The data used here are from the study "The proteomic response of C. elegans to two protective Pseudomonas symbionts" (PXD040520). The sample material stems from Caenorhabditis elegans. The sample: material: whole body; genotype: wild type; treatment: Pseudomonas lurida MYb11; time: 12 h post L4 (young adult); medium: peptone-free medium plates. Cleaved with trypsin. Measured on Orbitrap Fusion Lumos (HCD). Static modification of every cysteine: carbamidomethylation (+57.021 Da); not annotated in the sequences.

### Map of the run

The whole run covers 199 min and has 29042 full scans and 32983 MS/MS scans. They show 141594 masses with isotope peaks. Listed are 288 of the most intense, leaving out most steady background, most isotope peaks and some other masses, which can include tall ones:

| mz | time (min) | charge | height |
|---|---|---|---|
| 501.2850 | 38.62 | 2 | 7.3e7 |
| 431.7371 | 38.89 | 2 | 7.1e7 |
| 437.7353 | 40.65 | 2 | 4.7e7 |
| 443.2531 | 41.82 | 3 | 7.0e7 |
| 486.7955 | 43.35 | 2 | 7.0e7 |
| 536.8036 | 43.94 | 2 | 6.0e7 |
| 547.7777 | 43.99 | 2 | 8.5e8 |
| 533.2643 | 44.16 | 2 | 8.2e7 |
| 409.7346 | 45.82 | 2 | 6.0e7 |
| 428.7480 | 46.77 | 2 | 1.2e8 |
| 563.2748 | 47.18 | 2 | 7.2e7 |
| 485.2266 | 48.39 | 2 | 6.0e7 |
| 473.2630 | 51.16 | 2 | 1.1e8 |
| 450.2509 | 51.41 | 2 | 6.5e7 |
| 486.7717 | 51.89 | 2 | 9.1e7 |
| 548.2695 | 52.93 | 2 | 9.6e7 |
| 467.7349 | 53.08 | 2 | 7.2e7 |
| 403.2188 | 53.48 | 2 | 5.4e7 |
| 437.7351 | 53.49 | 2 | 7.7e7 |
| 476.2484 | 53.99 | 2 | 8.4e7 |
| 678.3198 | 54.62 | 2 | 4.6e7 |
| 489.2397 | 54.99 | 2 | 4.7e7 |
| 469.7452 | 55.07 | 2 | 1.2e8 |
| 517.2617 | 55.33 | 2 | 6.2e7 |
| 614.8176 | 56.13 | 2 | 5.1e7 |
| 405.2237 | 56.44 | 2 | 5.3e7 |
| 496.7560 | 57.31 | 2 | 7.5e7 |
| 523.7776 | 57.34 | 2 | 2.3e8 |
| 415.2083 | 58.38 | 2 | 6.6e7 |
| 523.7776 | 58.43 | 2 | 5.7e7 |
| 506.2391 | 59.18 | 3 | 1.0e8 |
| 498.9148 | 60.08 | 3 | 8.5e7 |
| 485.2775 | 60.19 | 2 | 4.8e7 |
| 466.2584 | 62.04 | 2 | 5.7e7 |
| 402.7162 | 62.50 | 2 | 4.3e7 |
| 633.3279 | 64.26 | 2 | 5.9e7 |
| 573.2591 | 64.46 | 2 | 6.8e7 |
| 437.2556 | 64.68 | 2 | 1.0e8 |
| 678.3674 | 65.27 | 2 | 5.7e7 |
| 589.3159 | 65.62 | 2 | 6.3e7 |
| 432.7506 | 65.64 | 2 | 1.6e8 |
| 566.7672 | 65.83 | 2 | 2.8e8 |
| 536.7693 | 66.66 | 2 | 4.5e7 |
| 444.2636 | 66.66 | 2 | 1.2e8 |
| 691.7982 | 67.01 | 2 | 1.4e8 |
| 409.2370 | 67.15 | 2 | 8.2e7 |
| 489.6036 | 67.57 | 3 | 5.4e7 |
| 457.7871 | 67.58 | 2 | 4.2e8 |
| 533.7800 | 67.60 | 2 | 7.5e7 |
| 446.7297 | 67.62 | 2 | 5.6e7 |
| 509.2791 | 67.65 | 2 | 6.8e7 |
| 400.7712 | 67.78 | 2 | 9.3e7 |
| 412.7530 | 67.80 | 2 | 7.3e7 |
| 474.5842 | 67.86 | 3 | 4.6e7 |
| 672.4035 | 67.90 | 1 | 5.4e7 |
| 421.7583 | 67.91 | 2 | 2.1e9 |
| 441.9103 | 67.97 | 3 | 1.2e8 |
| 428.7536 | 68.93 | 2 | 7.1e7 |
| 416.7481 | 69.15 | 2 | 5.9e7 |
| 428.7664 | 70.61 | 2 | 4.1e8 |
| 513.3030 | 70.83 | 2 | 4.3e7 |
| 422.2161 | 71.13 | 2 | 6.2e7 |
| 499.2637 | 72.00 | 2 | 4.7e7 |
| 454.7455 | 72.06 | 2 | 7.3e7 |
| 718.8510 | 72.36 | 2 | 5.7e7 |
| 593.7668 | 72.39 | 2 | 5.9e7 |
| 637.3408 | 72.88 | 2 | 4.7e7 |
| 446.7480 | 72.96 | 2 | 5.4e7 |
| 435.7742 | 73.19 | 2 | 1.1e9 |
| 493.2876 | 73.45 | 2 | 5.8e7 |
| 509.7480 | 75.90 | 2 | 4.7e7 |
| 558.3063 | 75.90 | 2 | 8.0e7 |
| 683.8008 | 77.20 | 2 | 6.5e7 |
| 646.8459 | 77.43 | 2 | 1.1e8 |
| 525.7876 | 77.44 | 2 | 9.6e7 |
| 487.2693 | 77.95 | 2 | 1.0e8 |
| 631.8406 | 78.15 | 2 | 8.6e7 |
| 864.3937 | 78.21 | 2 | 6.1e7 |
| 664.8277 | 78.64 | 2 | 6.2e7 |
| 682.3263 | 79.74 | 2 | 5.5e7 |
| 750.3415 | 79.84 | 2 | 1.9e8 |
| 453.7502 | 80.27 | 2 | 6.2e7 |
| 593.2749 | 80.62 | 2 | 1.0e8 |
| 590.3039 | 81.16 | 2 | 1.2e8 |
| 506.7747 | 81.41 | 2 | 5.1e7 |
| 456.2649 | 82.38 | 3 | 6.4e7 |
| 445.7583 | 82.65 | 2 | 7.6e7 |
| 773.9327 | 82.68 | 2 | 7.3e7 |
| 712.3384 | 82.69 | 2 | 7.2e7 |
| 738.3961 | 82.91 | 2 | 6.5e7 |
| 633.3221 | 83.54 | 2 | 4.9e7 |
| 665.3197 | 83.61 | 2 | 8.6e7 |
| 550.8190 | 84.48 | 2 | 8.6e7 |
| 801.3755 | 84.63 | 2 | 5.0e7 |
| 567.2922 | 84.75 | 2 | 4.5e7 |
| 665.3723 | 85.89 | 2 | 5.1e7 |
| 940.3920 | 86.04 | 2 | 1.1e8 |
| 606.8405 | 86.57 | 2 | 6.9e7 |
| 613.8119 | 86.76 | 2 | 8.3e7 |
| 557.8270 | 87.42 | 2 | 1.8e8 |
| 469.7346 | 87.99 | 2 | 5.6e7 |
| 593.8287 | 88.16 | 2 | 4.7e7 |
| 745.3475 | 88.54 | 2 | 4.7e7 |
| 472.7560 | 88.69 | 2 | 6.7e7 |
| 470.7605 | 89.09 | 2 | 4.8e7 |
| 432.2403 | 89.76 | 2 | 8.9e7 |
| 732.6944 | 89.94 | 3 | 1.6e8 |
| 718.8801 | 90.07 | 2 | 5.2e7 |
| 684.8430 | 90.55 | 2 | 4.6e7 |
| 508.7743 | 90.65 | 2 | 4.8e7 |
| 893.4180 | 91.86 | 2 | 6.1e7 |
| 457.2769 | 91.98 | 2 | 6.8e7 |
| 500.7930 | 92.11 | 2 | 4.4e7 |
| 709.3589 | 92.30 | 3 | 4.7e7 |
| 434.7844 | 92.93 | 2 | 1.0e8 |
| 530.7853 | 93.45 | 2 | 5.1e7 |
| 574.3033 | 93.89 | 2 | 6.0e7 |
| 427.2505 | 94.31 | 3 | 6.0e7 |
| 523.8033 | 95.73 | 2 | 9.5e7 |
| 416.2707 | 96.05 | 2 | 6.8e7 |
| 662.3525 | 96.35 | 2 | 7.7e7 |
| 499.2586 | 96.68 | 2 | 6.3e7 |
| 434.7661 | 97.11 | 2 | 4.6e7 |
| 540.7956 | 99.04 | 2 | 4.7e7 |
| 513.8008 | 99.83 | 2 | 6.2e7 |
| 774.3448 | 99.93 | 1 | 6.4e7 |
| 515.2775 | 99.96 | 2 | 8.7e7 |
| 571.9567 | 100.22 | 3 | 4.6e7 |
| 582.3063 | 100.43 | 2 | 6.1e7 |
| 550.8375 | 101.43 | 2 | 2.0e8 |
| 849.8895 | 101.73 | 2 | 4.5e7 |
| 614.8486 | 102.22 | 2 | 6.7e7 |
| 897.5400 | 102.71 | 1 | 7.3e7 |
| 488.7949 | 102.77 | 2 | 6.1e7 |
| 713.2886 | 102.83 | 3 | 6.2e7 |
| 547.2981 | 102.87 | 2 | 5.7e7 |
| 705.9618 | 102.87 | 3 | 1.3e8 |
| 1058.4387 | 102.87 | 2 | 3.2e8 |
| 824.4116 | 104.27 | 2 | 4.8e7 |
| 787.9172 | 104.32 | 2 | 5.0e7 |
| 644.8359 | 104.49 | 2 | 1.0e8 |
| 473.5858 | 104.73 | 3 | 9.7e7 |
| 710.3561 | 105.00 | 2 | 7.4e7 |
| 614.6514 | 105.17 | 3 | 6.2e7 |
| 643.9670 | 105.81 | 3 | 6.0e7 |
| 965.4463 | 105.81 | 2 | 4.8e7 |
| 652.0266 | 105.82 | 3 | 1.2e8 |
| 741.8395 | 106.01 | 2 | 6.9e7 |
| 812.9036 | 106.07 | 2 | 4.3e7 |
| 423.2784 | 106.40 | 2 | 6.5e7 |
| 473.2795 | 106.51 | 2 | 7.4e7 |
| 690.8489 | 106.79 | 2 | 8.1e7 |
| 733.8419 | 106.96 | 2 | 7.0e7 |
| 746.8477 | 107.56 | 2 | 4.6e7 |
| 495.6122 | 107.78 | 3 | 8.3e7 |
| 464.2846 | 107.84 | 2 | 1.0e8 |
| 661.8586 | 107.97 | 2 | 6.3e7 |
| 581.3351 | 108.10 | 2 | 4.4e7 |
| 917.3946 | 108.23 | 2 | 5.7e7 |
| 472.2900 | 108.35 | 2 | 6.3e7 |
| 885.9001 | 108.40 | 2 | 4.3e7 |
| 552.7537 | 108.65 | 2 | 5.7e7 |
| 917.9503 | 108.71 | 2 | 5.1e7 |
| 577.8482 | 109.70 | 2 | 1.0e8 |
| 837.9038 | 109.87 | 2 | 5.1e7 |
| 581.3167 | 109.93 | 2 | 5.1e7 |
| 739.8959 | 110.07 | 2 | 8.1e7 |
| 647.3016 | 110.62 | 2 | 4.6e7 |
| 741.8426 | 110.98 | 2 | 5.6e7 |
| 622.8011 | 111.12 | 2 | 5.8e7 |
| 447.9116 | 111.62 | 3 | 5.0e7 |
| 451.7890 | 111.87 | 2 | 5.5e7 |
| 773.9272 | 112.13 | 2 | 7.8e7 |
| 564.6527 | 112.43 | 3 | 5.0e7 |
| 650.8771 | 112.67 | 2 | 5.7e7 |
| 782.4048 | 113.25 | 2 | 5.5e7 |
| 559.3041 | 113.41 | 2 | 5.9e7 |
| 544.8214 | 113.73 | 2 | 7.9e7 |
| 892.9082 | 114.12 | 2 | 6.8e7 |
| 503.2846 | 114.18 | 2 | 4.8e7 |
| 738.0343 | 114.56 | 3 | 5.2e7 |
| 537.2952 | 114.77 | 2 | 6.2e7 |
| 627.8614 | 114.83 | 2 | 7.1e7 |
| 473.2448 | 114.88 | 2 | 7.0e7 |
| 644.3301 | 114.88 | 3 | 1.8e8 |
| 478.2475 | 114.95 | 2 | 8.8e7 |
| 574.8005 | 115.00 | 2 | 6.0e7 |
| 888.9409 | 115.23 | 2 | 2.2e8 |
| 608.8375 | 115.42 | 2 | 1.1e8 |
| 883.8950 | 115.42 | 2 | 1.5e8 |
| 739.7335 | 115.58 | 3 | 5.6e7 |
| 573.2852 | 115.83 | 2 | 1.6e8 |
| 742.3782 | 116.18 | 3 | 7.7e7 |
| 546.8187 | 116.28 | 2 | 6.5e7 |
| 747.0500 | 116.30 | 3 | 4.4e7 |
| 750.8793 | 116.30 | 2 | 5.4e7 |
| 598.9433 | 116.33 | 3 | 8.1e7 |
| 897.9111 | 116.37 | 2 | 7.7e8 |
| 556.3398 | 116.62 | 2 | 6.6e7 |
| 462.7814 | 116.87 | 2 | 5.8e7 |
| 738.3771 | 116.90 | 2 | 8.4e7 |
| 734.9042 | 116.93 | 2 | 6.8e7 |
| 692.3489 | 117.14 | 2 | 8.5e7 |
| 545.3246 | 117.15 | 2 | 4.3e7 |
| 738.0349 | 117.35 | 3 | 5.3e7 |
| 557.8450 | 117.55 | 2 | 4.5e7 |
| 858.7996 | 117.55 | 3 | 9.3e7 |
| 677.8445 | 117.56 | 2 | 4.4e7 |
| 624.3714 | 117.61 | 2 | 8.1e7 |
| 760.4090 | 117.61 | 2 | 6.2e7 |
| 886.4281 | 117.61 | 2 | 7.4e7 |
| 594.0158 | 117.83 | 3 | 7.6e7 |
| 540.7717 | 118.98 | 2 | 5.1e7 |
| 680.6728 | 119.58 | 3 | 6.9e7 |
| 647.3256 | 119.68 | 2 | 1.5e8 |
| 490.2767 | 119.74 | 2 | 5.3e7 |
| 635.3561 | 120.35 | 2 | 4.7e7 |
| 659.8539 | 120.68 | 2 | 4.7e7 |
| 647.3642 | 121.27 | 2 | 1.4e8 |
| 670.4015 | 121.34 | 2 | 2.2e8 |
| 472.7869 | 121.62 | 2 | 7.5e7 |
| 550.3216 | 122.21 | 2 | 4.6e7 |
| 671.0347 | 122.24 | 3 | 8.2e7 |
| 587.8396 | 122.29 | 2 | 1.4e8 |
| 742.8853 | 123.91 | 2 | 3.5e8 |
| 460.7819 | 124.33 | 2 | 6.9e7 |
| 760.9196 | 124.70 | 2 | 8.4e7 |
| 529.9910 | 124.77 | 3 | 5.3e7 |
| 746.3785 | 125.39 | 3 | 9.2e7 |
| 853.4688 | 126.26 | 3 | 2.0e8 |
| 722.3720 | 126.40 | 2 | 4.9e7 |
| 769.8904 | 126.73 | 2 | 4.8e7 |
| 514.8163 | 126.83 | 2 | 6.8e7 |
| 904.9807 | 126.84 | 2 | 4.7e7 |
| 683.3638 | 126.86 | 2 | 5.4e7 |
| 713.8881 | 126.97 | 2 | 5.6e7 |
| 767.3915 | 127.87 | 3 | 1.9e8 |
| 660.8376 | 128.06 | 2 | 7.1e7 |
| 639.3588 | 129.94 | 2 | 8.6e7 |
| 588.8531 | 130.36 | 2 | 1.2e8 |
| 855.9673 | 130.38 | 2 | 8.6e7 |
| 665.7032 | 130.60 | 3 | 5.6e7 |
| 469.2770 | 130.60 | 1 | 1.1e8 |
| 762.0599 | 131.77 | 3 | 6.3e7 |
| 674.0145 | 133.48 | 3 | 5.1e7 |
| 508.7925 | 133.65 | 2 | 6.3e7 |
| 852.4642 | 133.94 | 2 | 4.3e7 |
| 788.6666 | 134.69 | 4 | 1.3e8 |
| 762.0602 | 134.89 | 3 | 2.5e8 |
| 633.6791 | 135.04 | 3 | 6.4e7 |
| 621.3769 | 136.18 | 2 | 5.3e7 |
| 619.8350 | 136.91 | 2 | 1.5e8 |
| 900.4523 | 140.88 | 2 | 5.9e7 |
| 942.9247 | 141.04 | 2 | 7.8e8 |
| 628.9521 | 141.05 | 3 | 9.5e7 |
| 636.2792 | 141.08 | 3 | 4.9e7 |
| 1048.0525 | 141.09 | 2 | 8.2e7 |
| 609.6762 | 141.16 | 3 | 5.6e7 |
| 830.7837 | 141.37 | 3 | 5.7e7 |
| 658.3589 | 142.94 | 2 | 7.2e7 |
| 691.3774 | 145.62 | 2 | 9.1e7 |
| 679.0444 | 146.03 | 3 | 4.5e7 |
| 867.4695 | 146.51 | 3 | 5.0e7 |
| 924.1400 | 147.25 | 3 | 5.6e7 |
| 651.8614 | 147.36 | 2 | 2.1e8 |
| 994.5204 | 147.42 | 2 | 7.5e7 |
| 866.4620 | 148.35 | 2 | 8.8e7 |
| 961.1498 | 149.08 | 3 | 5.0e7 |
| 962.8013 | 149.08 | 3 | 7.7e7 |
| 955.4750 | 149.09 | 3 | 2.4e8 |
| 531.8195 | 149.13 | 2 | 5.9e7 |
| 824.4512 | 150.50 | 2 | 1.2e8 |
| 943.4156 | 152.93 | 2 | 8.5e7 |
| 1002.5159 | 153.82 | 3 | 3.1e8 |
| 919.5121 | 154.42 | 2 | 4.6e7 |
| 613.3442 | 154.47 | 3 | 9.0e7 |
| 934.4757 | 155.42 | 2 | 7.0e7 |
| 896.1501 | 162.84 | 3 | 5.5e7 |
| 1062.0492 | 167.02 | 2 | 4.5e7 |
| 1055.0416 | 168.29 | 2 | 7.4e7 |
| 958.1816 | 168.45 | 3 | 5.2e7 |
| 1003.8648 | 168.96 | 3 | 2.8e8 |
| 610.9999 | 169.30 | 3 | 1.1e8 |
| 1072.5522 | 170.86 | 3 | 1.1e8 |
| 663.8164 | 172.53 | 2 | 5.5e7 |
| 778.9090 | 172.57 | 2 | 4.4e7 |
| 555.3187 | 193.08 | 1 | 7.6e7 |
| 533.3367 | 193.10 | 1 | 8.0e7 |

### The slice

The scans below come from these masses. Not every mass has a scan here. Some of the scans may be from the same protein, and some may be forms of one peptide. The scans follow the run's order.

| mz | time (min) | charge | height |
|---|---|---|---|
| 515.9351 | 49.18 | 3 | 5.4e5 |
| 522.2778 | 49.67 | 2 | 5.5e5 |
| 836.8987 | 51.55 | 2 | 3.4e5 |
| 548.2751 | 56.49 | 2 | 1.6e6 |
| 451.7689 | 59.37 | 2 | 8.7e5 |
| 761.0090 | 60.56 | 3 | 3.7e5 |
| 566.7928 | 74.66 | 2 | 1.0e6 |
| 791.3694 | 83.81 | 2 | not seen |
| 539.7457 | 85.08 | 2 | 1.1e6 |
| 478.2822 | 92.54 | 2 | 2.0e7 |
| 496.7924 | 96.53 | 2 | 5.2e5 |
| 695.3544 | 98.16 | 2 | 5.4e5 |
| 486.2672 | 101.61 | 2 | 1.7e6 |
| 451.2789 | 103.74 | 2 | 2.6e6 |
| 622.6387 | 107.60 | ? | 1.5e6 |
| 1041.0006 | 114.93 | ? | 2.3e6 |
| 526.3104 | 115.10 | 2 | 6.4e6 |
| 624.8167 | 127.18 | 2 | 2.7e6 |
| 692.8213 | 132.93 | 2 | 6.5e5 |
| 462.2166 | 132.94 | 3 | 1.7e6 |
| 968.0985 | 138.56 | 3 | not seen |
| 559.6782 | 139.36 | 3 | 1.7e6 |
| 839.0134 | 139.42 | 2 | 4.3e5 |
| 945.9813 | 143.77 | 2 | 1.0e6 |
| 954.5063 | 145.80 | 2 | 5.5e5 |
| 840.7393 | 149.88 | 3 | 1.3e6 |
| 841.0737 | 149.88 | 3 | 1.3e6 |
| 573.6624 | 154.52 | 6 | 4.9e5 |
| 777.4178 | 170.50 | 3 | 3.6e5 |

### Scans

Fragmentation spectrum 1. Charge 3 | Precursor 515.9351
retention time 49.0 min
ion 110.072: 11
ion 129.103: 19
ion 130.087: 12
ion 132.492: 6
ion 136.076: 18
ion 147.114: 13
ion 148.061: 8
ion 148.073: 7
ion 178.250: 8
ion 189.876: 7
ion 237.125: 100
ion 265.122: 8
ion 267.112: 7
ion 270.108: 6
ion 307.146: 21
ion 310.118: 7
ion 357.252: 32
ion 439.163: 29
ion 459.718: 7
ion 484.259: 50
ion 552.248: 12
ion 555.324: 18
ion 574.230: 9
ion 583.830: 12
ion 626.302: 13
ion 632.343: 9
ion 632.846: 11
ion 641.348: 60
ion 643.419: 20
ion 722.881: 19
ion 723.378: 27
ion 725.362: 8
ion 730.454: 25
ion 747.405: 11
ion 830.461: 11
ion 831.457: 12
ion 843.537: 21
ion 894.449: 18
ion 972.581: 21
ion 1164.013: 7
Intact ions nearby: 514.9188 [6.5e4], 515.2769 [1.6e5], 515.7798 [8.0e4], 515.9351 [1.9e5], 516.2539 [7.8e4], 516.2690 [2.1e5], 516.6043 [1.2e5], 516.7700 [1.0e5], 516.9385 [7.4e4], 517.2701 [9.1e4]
Assignments: 147.114 = y1; 357.252 = y3; 643.419 = y6; 730.454 = y7; 843.537 = y8; 972.581 = y9; 555.324 = y10++; 583.830 = y11++; 641.348 = y12++; 722.881 = y13++; 265.122 = b2; 574.230 = b5; 129.103 = y1-H2O; 130.087 = y1-NH3; 632.343 = y12-H2O++; 237.125 = a2; 267.112 = internal HE; 310.118 = internal DGH; 439.163 = internal DGHE; 110.072 = imm H; 136.076 = imm Y; 632.846 = y12-H2O++ isotope; 723.378 = y13++ isotope
Top candidate: TYDGHEISTGKPLK, probability 99%
From: RRM domain-containing protein (hrpr-1, Q9NLD1)

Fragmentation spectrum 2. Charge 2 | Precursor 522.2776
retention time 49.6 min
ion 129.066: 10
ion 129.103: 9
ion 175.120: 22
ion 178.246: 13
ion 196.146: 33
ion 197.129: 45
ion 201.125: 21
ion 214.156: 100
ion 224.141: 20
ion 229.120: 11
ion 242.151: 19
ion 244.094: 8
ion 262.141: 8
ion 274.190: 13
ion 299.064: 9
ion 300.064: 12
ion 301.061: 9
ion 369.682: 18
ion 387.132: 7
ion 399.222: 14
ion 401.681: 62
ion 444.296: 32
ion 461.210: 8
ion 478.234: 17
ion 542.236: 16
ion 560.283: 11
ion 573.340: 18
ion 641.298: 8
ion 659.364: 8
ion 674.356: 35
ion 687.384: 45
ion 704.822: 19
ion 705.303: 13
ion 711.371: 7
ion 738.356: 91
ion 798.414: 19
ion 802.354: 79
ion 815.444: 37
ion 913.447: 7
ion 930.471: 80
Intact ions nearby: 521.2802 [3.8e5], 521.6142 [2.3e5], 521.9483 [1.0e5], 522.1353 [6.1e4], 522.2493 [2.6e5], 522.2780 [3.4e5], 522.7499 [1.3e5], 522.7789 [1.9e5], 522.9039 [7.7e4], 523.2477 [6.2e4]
Assignments: 175.120 = y1; 274.190 = y2; 444.296 = y4; 573.340 = y5; 687.384 = y6; 815.444 = y7; 930.471 = y8; 229.120 = b2; 798.414 = y7-NH3; 399.222 = y7-H2O++; 913.447 = y8-NH3; 201.125 = a2
Top candidate: IDQNEGIVR, probability 99%
From: COP9 signalosome complex subunit 1 (csn-1, Q9GS00)

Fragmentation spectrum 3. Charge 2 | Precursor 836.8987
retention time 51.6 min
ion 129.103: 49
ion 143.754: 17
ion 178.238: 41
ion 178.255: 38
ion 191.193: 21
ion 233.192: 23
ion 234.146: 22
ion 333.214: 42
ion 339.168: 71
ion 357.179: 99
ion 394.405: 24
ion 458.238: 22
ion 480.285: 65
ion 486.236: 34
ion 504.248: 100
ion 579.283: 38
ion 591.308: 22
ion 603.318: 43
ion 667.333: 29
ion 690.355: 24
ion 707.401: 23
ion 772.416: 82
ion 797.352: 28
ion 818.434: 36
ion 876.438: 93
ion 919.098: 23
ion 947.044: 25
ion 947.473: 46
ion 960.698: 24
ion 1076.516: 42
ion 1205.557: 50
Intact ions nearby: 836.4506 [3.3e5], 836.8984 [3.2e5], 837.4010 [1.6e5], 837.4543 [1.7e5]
Assignments: 876.438 = y8; 947.473 = y9; 1076.516 = y10; 1205.557 = y11; 667.333 = y12++; 129.103 = y1-H2O; 579.283 = b5-H2O
Top candidate: (pyro)-QEVKEEAPETTTEAK, probability 90%
From: RRM domain-containing protein (hrpr-1, Q9NLD1)

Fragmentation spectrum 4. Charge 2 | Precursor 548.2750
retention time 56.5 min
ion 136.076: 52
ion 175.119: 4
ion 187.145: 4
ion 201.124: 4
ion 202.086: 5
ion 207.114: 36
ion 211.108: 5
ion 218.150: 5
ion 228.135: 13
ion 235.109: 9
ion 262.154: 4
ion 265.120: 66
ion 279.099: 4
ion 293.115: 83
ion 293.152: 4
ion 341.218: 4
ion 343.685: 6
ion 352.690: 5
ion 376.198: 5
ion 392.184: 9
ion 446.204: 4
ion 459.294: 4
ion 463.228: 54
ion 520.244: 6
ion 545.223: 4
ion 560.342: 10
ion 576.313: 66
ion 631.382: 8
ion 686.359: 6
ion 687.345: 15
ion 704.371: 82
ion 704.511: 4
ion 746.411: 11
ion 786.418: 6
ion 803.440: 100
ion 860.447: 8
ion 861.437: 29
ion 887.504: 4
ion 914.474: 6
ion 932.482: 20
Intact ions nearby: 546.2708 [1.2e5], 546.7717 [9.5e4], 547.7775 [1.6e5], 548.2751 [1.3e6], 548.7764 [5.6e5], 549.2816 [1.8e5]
Assignments: 175.119 = y1; 262.154 = y2; 376.198 = y3; 463.228 = y4; 576.313 = y5; 704.371 = y6; 352.690 = y6++; 803.440 = y7; 932.482 = y8; 293.115 = b2; 392.184 = b3; 520.244 = b4; 446.204 = y4-NH3; 686.359 = y6-H2O; 687.345 = y6-NH3; 343.685 = y6-H2O++; 786.418 = y7-NH3; 914.474 = y8-H2O; 265.120 = a2; 201.124 = internal IS; 228.135 = internal VQ; 341.218 = internal VQI; 136.076 = imm Y
Top candidate: YEVQISNSR, probability 99%
From: DUF4440 domain-containing protein (CELE_T02D1.8, G5ECA7)

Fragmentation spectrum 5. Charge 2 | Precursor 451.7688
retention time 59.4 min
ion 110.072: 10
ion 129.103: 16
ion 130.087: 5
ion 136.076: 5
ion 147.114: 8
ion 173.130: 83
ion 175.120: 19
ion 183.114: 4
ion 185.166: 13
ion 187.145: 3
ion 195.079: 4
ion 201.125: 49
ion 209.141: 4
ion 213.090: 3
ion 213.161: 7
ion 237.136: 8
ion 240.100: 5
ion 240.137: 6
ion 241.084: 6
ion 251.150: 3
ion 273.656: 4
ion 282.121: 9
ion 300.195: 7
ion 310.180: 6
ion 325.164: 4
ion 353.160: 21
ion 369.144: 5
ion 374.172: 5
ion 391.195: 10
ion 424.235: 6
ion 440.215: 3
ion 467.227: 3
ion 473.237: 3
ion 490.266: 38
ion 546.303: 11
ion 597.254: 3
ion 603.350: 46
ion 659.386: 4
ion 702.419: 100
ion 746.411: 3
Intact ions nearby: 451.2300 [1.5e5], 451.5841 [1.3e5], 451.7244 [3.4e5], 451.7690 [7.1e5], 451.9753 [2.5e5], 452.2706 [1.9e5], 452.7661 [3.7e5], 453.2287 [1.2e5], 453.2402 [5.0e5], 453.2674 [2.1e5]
Assignments: 175.120 = y1; 391.195 = y3; 490.266 = y4; 603.350 = y5; 702.419 = y6; 201.125 = b2; 300.195 = b3; 374.172 = y3-NH3; 473.237 = y4-NH3; 183.114 = b2-H2O; 173.130 = a2; 185.166 = internal VI-CO; 213.161 = internal VI
Top candidate: TVVIVSER, probability 99%
From: dTDP-4-dehydrorhamnose 3,5-epimerase (rml-3, Q17993)

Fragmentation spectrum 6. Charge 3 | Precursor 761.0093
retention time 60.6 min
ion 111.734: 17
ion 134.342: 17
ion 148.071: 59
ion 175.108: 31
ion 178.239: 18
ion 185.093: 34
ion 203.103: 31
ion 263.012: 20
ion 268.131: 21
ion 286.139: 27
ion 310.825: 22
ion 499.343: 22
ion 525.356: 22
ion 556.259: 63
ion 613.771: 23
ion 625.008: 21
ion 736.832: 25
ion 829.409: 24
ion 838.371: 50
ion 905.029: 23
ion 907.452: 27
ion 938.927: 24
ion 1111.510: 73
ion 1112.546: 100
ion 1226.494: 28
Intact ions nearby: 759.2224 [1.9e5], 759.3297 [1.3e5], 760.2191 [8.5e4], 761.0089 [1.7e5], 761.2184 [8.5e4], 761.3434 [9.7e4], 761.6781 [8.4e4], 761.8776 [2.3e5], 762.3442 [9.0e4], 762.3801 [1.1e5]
Assignments: 1111.510 = y9; 556.259 = y9++; 613.771 = y10++; 736.832 = y12++; 938.927 = y16++; 203.103 = b2; 185.093 = b2-H2O; 286.139 = b3-H2O; 175.108 = a2
Top candidate: TTTTTTTTVM(ox)DPESHEDEIR, probability 90%
From: Uncharacterized protein (CELE_W06A7.2, Q23186)

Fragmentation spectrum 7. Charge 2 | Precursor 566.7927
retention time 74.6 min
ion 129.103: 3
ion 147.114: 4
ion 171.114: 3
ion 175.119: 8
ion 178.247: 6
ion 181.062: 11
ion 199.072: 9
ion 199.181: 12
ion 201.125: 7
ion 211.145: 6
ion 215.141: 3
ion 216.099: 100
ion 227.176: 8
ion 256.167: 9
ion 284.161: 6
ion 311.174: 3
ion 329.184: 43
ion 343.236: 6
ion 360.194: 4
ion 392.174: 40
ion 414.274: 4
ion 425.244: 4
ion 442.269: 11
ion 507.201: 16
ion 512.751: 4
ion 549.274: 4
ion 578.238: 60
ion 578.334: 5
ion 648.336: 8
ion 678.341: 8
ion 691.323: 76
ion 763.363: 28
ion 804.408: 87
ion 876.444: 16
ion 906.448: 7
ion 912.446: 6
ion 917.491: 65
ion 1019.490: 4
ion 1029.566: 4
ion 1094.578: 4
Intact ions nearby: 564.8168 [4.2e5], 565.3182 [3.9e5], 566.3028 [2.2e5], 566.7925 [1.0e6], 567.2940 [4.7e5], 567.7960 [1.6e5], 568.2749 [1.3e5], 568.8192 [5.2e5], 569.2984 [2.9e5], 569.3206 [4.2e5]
Assignments: 175.119 = y1; 392.174 = y3; 507.201 = y4; 578.238 = y5; 691.323 = y6; 804.408 = y7; 917.491 = y8; 216.099 = b2; 329.184 = b3; 442.269 = b4; 199.072 = b2-NH3; 311.174 = b3-H2O; 425.244 = b4-NH3; 414.274 = a4; 199.181 = internal IL-CO; 227.176 = internal IL
Top candidate: SQILLADGCR, probability 99%
From: NADH dehydrogenase [ubiquinone] 1 beta subcomplex subunit 9 (C16A3.5, Q18036)

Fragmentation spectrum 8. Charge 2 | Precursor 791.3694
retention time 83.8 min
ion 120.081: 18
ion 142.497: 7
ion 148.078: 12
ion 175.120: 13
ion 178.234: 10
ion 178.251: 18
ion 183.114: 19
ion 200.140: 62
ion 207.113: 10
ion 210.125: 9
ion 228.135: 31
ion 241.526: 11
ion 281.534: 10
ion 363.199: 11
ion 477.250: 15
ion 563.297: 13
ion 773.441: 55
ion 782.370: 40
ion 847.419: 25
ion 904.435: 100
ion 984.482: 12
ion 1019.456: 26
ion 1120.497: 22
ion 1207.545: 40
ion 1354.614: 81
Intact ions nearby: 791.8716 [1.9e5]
Assignments: 175.120 = y1; 363.199 = y3; 477.250 = y4; 847.419 = y7; 904.435 = y8; 1019.456 = y9; 1120.497 = y10; 1207.545 = y11; 1354.614 = y12; 228.135 = b2; 210.125 = b2-H2O; 200.140 = a2; 782.370 = precursor-H2O++; 120.081 = imm F
Top candidate: QVFSTDGPCINSTR, probability 99%
From: Mitochondrial Ribosomal Protein, Large (mrpl-39, Q4W5T0)

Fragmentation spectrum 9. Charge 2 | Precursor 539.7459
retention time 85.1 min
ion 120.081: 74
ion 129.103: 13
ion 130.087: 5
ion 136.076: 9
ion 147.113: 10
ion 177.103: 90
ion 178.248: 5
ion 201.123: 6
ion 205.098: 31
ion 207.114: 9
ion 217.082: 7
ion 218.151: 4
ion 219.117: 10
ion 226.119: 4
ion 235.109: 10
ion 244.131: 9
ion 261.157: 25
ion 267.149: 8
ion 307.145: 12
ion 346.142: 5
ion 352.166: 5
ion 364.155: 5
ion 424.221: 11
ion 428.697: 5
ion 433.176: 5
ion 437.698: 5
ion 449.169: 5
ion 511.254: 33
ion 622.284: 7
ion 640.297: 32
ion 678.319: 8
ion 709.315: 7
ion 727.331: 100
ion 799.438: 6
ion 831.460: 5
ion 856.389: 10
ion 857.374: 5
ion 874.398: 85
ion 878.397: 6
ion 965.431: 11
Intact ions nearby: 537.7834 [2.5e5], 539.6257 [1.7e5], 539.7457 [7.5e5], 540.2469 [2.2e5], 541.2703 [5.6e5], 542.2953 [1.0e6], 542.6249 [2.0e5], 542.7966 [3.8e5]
Assignments: 147.113 = y1; 261.157 = y2; 424.221 = y3; 511.254 = y4; 640.297 = y5; 727.331 = y6; 874.398 = y7; 205.098 = b2; 352.166 = b3; 129.103 = y1-H2O; 130.087 = y1-NH3; 244.131 = y2-NH3; 622.284 = y5-H2O; 709.315 = y6-H2O; 856.389 = y7-H2O; 857.374 = y7-NH3; 428.697 = y7-H2O++; 177.103 = a2; 207.114 = internal FS-CO; 217.082 = internal SE; 235.109 = internal FS; 346.142 = internal FSE-H2O; 364.155 = internal FSE; 120.081 = imm F; 136.076 = imm Y
Top candidate: GFFSESYNK, probability 99%
From: dTDP-4-dehydrorhamnose 3,5-epimerase (rml-3, Q17993)

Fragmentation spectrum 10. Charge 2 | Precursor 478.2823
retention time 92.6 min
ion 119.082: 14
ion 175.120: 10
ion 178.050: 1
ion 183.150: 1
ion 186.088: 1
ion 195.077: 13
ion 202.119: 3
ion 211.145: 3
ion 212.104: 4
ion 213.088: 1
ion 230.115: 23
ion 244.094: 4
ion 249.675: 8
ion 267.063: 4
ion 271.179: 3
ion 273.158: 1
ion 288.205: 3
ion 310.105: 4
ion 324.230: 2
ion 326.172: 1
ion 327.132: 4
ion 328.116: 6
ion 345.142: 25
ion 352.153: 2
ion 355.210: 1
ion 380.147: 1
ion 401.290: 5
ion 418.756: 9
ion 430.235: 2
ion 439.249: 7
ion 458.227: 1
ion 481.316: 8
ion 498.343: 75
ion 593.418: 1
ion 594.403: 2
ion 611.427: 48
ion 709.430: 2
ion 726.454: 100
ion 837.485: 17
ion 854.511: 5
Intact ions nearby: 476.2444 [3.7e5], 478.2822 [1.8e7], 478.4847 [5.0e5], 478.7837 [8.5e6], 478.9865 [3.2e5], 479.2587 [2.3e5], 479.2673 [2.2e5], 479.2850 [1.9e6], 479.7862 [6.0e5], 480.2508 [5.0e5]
Assignments: 175.120 = y1; 288.205 = y2; 401.290 = y3; 498.343 = y4; 249.675 = y4++; 611.427 = y5; 726.454 = y6; 854.511 = y7; 230.115 = b2; 345.142 = b3; 458.227 = b4; 271.179 = y2-NH3; 481.316 = y4-NH3; 594.403 = y5-NH3; 709.430 = y6-NH3; 837.485 = y7-NH3; 418.756 = y7-H2O++; 212.104 = b2-H2O; 213.088 = b2-NH3; 327.132 = b3-H2O; 328.116 = b3-NH3; 202.119 = a2; 183.150 = internal LP-CO; 211.145 = internal LP; 244.094 = internal QD; 324.230 = internal LPL; 326.172 = internal DLP
Top candidate: TQDLPLIR, probability 90%

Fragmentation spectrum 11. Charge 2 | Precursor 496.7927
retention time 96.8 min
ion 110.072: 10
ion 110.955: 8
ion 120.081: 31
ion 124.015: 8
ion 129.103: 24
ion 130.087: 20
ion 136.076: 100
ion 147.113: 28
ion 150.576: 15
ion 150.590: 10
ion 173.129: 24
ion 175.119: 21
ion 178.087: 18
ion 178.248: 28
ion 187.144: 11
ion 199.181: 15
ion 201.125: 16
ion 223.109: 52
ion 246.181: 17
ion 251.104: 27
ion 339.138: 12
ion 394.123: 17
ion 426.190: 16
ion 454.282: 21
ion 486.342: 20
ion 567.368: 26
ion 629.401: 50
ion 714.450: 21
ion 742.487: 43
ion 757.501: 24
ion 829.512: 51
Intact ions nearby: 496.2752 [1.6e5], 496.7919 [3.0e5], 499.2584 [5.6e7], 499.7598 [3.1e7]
Assignments: 147.113 = y1; 246.181 = y2; 629.401 = y6; 742.487 = y7; 829.512 = y8; 251.104 = b2; 129.103 = y1-H2O; 130.087 = y1-NH3; 223.109 = a2; 173.129 = internal SL-CO; 201.125 = internal SL; 136.076 = imm Y
Top candidate: YSLANVVVK, probability 99%
From: DNA-directed RNA polymerase subunit (rpc-1, Q18566)

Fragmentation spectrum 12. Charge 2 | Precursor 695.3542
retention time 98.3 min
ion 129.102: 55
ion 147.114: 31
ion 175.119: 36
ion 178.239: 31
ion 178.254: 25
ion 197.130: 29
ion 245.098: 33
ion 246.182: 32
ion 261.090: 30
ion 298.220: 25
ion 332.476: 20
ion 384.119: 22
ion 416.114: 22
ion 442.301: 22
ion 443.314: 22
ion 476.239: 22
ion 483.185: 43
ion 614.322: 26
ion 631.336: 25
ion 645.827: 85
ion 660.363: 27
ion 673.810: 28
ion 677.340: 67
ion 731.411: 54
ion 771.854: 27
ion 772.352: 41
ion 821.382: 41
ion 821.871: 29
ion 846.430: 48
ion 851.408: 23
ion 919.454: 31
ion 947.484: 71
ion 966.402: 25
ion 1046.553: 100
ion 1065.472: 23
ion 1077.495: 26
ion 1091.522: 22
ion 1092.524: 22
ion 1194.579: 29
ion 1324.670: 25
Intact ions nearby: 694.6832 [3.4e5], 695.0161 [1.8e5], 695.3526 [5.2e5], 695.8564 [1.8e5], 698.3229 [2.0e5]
Assignments: 175.119 = y1; 476.239 = y4; 660.363 = y6; 731.411 = y7; 846.430 = y8; 947.484 = y9; 1046.553 = y10; 645.827 = y12++; 197.130 = b2
Top candidate: VPM(ox)VTDALATAER, probability 99%
From: ANK_REP_REGION domain-containing protein (CELE_F45F2.10, Q22974)

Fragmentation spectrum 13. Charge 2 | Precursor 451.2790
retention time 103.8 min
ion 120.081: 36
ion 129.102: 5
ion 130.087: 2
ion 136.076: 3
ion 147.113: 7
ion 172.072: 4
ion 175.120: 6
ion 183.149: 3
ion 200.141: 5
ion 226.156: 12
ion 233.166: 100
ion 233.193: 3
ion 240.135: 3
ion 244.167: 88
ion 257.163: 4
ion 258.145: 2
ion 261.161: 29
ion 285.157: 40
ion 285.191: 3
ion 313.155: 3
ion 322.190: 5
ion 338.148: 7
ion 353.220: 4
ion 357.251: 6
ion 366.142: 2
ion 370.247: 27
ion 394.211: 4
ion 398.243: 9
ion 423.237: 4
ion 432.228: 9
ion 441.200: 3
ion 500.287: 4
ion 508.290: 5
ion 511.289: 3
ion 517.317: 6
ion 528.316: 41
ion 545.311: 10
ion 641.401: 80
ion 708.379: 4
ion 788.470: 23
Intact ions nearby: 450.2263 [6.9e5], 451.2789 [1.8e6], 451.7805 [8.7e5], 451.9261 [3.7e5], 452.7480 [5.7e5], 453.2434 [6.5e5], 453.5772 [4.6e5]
Assignments: 147.113 = y1; 244.167 = y2; 357.251 = y3; 528.316 = y5; 641.401 = y6; 788.470 = y7; 261.161 = b2; 545.311 = b5; 129.102 = y1-H2O; 130.087 = y1-NH3; 226.156 = y2-H2O; 511.289 = y5-NH3; 233.166 = a2; 517.317 = a5; 172.072 = internal GN; 285.157 = internal IGN; 398.243 = internal IGNI; 432.228 = internal FIGN; 120.081 = imm F
Top candidate: LFIGNIPK, probability 99%
From: RRM domain-containing protein (hrpr-1, Q9NLD1)

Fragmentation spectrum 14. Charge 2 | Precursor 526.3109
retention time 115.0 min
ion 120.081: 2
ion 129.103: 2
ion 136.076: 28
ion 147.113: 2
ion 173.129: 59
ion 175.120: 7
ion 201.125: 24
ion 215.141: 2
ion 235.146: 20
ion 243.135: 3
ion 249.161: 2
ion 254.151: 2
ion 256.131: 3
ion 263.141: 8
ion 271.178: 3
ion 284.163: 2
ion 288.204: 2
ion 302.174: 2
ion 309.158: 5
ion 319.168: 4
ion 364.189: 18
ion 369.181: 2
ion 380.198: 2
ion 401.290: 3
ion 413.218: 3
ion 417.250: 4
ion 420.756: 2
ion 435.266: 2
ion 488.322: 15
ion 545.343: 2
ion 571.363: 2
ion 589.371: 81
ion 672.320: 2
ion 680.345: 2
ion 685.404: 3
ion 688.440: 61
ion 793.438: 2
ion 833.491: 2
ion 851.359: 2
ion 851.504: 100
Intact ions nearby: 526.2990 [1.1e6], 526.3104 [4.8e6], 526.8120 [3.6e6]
Assignments: 175.120 = y1; 288.204 = y2; 401.290 = y3; 488.322 = y4; 589.371 = y5; 688.440 = y6; 851.504 = y7; 201.125 = b2; 364.189 = b3; 271.178 = y2-NH3; 571.363 = y5-H2O; 833.491 = y7-H2O; 417.250 = y7-H2O++; 173.129 = a2; 235.146 = internal YV-CO; 263.141 = internal YV; 284.163 = internal TSL-H2O; 302.174 = internal TSL; 136.076 = imm Y
Top candidate: SLYVTSLIR, probability 99%
From: RRM domain-containing protein (hrpr-1, Q9NLD1)

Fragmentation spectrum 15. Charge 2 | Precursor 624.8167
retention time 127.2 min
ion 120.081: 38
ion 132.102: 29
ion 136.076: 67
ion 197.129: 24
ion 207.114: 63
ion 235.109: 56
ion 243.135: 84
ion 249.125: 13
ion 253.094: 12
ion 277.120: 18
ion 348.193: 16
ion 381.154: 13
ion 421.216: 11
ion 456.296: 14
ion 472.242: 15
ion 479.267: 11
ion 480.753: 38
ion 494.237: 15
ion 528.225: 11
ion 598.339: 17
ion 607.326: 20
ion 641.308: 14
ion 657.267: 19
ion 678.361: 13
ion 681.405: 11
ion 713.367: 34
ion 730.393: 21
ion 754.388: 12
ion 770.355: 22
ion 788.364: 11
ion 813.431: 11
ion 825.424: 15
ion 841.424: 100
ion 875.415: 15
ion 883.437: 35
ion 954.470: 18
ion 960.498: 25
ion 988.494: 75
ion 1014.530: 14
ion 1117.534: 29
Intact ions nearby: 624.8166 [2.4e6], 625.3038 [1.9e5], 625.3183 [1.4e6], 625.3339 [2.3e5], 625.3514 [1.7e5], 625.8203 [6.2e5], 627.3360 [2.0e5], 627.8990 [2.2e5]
Assignments: 132.102 = y1; 788.364 = y6; 1014.530 = y8; 235.109 = b2; 348.193 = b3; 598.339 = b5; 713.367 = b6; 841.424 = b7; 421.216 = b7++; 988.494 = b8; 1117.534 = b9; 243.135 = y2-H2O; 770.355 = y6-H2O; 883.437 = y7-H2O; 207.114 = a2; 813.431 = a7; 960.498 = a8; 249.125 = internal FE-CO; 253.094 = internal HD; 277.120 = internal FE; 381.154 = internal HDQ; 479.267 = internal ILHD; 494.237 = internal LHDQ; 528.225 = internal HDQF; 120.081 = imm F; 136.076 = imm Y
Top candidate: YAILHDQFEL, probability 99%
From: DUF4440 domain-containing protein (CELE_T02D1.8, G5ECA7)

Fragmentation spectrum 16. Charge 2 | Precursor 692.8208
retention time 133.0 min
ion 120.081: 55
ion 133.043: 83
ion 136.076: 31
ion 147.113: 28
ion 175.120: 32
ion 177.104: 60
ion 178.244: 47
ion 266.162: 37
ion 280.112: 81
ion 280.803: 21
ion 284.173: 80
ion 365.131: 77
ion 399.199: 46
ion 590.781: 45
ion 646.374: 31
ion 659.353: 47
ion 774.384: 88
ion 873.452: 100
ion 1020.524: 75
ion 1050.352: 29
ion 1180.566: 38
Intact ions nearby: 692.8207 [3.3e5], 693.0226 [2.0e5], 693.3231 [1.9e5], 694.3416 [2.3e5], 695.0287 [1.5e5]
Assignments: 147.113 = y1; 284.173 = y2; 399.199 = y3; 659.353 = y5; 774.384 = y6; 873.452 = y7; 1020.524 = y8; 1180.566 = y9; 590.781 = y9++; 365.131 = b3; 266.162 = y2-H2O; 177.104 = a2; 120.081 = imm F; 133.043 = imm C(cam)
Top candidate: GFCFVDFIDHK, probability 99%
From: RRM domain-containing protein (hrpr-1, Q9NLD1)

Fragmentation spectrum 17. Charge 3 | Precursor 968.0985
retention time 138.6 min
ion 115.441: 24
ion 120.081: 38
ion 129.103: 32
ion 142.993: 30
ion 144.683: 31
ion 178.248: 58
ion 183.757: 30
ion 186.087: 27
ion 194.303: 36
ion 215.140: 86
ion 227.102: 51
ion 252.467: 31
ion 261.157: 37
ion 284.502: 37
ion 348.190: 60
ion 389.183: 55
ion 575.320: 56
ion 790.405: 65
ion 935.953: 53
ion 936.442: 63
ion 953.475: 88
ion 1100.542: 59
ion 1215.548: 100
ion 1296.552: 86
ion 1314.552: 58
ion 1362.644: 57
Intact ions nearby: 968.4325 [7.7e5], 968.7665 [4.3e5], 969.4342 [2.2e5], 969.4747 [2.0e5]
Assignments: 261.157 = y2; 348.190 = y3; 575.320 = y5; 790.405 = y7; 953.475 = y8; 1100.542 = y9; 1215.548 = y10; 1362.644 = y11; 1314.552 = b11; 129.103 = y1-H2O; 936.442 = y8-NH3; 1296.552 = b11-H2O; 215.140 = a2; 227.102 = internal PE; 120.081 = imm F
Top candidate: ELSDFENHLDNPEFDFYNTNLSNK, probability 90%
From: MPN domain-containing protein (CELE_F25H2.4, Q93568)

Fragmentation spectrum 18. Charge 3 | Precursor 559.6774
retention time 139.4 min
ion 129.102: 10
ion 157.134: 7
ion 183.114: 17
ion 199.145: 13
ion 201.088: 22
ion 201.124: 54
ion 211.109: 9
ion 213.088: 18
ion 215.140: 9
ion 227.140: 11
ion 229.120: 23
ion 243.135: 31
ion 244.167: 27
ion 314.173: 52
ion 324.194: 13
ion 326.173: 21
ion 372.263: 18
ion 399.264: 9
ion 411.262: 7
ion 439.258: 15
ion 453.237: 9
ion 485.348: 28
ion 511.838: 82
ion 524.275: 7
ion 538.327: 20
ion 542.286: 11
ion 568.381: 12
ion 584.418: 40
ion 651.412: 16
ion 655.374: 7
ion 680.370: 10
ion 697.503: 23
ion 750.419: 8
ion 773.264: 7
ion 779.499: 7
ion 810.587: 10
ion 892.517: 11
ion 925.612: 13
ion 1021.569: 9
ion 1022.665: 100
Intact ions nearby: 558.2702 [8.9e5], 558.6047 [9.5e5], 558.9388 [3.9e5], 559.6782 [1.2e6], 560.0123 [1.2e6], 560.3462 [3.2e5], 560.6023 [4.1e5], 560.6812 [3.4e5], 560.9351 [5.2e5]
Assignments: 244.167 = y2; 372.263 = y3; 485.348 = y4; 584.418 = y5; 697.503 = y6; 810.587 = y7; 925.612 = y8; 1022.665 = y9; 511.838 = y9++; 568.381 = y10++; 229.120 = b2; 542.286 = b5; 655.374 = b6; 129.102 = y1-H2O; 227.140 = y2-NH3; 211.109 = b2-H2O; 324.194 = b3-H2O; 453.237 = b4-H2O; 524.275 = b5-H2O; 201.124 = a2; 201.088 = internal EA; 213.088 = internal PD; 215.140 = internal IE-CO; 243.135 = internal IE; 314.173 = internal IEA; 326.173 = internal IPD; 439.258 = internal IPDL; 538.327 = internal PDLLV; 651.412 = internal PDLLVI
Top candidate: EVIEAIPDLLVIKPK, probability 99%
From: dTDP-4-dehydrorhamnose 3,5-epimerase (rml-3, Q17993)

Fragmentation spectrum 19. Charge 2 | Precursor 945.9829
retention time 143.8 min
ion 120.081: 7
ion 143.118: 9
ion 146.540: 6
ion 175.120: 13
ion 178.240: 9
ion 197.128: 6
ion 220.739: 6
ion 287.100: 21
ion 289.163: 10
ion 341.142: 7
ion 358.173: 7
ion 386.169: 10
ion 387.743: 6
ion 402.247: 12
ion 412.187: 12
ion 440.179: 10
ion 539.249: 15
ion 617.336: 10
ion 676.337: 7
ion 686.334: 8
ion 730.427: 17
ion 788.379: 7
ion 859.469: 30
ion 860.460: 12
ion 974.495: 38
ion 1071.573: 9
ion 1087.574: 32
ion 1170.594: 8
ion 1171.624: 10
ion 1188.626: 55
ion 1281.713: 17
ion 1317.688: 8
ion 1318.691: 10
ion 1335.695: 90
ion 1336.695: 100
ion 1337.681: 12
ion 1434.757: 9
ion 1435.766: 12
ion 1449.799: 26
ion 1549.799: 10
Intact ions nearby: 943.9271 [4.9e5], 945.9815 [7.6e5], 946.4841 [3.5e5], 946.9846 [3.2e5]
Assignments: 175.120 = y1; 289.163 = y2; 402.247 = y3; 617.336 = y5; 730.427 = y6; 859.469 = y7; 974.495 = y8; 1087.574 = y9; 1188.626 = y10; 1335.695 = y11; 1434.757 = y12; 1317.688 = y11-H2O; 440.179 = b5-NH3; 539.249 = b6-NH3; 143.118 = a2; 287.100 = internal N(deam)GN; 386.169 = internal N(deam)GNV; 120.081 = imm F; 1318.691 = y11-H2O isotope; 1336.695 = y11 isotope; 1435.766 = y12 isotope
Top candidate: GLN(deam)GNVFTLDELNTINR, probability 85%; alternatively GLNGN(deam)VFTLDELNTINR, probability 5%
From: Mitochondrial Ribosomal Protein, Large (mrpl-39, Q4W5T0)

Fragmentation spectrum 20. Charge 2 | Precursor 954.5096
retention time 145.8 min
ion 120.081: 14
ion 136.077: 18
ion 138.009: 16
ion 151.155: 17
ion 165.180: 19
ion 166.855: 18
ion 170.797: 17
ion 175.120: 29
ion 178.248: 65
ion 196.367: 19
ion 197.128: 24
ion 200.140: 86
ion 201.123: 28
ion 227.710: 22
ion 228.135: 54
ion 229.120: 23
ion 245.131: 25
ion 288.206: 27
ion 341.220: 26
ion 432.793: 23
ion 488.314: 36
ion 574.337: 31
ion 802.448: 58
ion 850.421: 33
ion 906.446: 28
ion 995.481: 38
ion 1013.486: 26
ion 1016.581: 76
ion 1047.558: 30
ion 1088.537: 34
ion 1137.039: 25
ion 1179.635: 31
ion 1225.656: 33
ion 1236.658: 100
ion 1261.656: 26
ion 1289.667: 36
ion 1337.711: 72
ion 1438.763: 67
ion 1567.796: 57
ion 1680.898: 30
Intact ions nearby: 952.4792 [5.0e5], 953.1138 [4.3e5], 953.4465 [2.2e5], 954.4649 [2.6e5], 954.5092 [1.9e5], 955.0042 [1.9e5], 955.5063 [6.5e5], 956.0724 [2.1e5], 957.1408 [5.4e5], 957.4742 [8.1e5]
Assignments: 175.120 = y1; 574.337 = y5; 802.448 = y7; 1016.581 = y9; 1179.635 = y10; 1236.658 = y11; 1337.711 = y12; 1438.763 = y13; 1567.796 = y14; 1680.898 = y15; 228.135 = b2; 341.220 = b3; 200.140 = a2; 201.123 = internal VT; 229.120 = internal EV; 136.077 = imm Y
Top candidate: NLLETTGYTIEVTIGQR, probability 99%
From: RRM domain-containing protein (hrpr-1, Q9NLD1)

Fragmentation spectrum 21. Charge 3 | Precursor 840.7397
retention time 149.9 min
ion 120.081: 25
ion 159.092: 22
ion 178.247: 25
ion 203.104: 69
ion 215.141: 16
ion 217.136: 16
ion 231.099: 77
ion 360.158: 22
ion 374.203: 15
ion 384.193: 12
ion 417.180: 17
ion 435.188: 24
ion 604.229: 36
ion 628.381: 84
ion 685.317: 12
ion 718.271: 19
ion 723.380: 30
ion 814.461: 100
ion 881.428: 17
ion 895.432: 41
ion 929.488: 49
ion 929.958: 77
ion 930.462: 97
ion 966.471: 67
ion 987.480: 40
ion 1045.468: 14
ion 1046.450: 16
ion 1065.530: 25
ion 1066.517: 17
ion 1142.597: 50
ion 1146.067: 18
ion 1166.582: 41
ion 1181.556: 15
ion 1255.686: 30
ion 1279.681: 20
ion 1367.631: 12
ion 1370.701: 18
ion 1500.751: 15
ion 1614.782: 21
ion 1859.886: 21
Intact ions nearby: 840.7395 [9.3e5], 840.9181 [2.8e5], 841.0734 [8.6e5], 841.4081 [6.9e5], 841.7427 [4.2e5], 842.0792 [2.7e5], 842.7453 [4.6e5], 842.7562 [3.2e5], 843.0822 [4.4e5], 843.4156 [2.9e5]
Assignments: 628.381 = y5; 814.461 = y6; 929.488 = y7; 1142.597 = y9; 1255.686 = y10; 1370.701 = y11; 1614.782 = y13; 881.428 = y14++; 929.958 = y15++; 231.099 = b2; 435.188 = b4; 360.158 = b3-H2O; 417.180 = b4-H2O; 203.104 = a2; 604.229 = internal PFDED; 120.081 = imm F; 159.092 = imm W; 930.462 = y15++ isotope
Top candidate: TEFGINPFDEDINVDWPIRDK, probability 99%
From: dTDP-4-dehydrorhamnose 3,5-epimerase (rml-3, Q17993)

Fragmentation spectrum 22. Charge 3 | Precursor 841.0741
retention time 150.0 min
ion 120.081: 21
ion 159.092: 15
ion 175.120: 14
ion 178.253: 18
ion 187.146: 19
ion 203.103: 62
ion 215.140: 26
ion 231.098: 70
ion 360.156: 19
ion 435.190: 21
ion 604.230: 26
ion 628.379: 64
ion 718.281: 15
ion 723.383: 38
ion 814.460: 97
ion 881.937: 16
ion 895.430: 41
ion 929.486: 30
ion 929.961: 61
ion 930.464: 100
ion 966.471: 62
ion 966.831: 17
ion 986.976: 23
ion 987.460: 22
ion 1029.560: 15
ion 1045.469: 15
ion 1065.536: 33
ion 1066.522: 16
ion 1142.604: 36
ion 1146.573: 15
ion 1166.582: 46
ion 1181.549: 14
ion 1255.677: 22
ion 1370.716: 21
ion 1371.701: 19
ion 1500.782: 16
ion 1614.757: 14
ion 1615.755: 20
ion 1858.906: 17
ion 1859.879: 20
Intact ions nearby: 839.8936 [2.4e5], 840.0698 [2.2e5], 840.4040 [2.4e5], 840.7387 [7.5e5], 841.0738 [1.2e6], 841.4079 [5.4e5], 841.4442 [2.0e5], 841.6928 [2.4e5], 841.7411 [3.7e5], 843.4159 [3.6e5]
Assignments: 628.379 = y5; 814.460 = y6; 929.486 = y7; 1142.604 = y9; 1255.677 = y10; 1370.716 = y11; 1858.906 = y15; 929.961 = y15++; 986.976 = y16++; 231.098 = b2; 435.190 = b4; 360.156 = b3-H2O; 203.103 = a2; 604.230 = internal PFDED; 120.081 = imm F; 159.092 = imm W; 930.464 = y15++ isotope
Top candidate: TEFGINPFDEDINVDWPIRDK selected as M+1, probability 99%
From: dTDP-4-dehydrorhamnose 3,5-epimerase (rml-3, Q17993)

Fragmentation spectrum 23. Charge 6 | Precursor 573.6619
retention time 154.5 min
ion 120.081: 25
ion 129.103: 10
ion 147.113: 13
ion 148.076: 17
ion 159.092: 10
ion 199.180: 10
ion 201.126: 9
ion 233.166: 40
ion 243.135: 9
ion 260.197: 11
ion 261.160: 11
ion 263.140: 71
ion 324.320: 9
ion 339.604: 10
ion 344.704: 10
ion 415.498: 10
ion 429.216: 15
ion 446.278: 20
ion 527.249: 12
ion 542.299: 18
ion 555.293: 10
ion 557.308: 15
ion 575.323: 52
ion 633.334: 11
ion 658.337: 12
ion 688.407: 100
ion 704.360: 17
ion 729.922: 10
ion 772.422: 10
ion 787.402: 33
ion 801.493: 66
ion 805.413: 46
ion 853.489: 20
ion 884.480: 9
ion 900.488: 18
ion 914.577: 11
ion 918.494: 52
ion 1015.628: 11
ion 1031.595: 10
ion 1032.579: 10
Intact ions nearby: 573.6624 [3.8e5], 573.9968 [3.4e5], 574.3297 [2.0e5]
Assignments: no ion series assigned
Top candidate: none found

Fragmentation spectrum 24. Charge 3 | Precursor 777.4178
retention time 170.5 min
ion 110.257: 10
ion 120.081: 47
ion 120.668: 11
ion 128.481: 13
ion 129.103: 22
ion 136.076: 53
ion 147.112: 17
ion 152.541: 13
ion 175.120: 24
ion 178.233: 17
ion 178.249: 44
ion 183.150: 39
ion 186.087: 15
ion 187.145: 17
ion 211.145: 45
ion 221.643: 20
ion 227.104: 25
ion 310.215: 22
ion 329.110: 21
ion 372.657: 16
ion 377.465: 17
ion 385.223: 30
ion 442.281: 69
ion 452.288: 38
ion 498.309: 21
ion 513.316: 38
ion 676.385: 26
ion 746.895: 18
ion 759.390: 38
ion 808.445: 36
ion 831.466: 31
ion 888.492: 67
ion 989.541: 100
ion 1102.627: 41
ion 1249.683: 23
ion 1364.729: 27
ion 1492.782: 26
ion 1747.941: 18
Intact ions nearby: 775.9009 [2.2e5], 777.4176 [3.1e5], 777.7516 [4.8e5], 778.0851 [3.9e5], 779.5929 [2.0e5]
Assignments: 147.112 = y1; 385.223 = y3; 498.309 = y4; 831.466 = y7; 888.492 = y8; 989.541 = y9; 1102.627 = y10; 1249.683 = y11; 1364.729 = y12; 1492.782 = y13; 746.895 = y13++; 1747.941 = y16; 129.103 = y1-H2O; 183.150 = internal PL-CO; 211.145 = internal PL; 227.104 = internal EP; 310.215 = internal PLV; 452.288 = internal PLVAA; 120.081 = imm F; 136.076 = imm Y
Top candidate: SGEPLVAAIQDFITGGYLLTHK, probability 99%
From: DNA-directed RNA polymerase subunit (rpc-1, Q18566)

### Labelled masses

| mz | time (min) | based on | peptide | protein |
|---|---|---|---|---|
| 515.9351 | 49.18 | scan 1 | TYDGHEISTGKPLK | hrpr-1 |
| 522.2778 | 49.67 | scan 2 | IDQNEGIVR | csn-1 |
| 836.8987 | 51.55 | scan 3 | (pyro)-QEVKEEAPETTTEAK | hrpr-1 |
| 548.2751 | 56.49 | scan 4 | YEVQISNSR | DUF4440 domain-containing protein (G5ECA7) |
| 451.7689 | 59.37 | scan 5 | TVVIVSER | rml-3 |
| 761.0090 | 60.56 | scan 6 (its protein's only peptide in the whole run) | TTTTTTTTVM(ox)DPESHEDEIR | Uncharacterized protein (Q23186) (rests on one peptide) |
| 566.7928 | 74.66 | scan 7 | SQILLADGCR | C16A3.5 |
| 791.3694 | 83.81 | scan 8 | QVFSTDGPCINSTR | mrpl-39 |
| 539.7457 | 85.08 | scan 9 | GFFSESYNK | rml-3 |
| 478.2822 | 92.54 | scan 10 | TQDLPLIR | - |
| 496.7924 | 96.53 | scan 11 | YSLANVVVK | rpc-1 |
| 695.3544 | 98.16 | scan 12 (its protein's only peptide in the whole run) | VPM(ox)VTDALATAER | ANK_REP_REGION domain-containing protein (Q22974) (rests on one peptide) |
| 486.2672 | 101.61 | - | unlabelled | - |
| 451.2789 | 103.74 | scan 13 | LFIGNIPK | hrpr-1 |
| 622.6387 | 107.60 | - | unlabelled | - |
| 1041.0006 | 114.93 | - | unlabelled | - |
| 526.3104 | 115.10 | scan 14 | SLYVTSLIR | hrpr-1 |
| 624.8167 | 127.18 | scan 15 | YAILHDQFEL | DUF4440 domain-containing protein (G5ECA7) |
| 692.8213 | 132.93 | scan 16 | GFCFVDFIDHK | hrpr-1 |
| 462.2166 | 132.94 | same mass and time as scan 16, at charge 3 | GFCFVDFIDHK | hrpr-1 |
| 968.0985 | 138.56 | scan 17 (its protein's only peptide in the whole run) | ELSDFENHLDNPEFDFYNTNLSNK | MPN domain-containing protein (Q93568) (rests on one peptide) |
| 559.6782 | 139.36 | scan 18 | EVIEAIPDLLVIKPK | rml-3 |
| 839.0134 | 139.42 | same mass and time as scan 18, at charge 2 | EVIEAIPDLLVIKPK | rml-3 |
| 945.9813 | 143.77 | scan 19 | GLN(deam)GNVFTLDELNTINR | mrpl-39 |
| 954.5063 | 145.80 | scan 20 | NLLETTGYTIEVTIGQR | hrpr-1 |
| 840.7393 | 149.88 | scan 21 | TEFGINPFDEDINVDWPIRDK | rml-3 |
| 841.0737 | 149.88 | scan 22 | TEFGINPFDEDINVDWPIRDK selected as M+1 | rml-3 |
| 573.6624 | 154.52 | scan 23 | unlabelled | - |
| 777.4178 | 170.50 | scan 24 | SGEPLVAAIQDFITGGYLLTHK | rpc-1 |

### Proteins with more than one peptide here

- Scans 1, 3, 13, 14, 16 and 20: 6 peptides of RRM domain-containing protein (hrpr-1, Q9NLD1). These scans cover residues 7-21, 125-133, 163-179, 260-273, 283-290 and 326-336 of its 611 residues.
- Scans 4 and 15: 2 peptides of DUF4440 domain-containing protein (CELE_T02D1.8, G5ECA7). These scans cover residues 69-77 and 116-125 of its 125 residues.
- Scans 5, 9, 18, 21 and 22: 4 peptides of dTDP-4-dehydrorhamnose 3,5-epimerase (rml-3, Q17993). These scans cover residues 15-29, 36-44 and 152-180 of its 190 residues.
- Scans 8 and 19: 2 peptides of Mitochondrial Ribosomal Protein, Large (mrpl-39, Q4W5T0). These scans cover residues 178-194 and 232-245 of its 295 residues.
- Scans 11 and 24: 2 peptides of DNA-directed RNA polymerase subunit (rpc-1, Q18566). These scans cover residues 530-551 and 1209-1217 of its 1400 residues.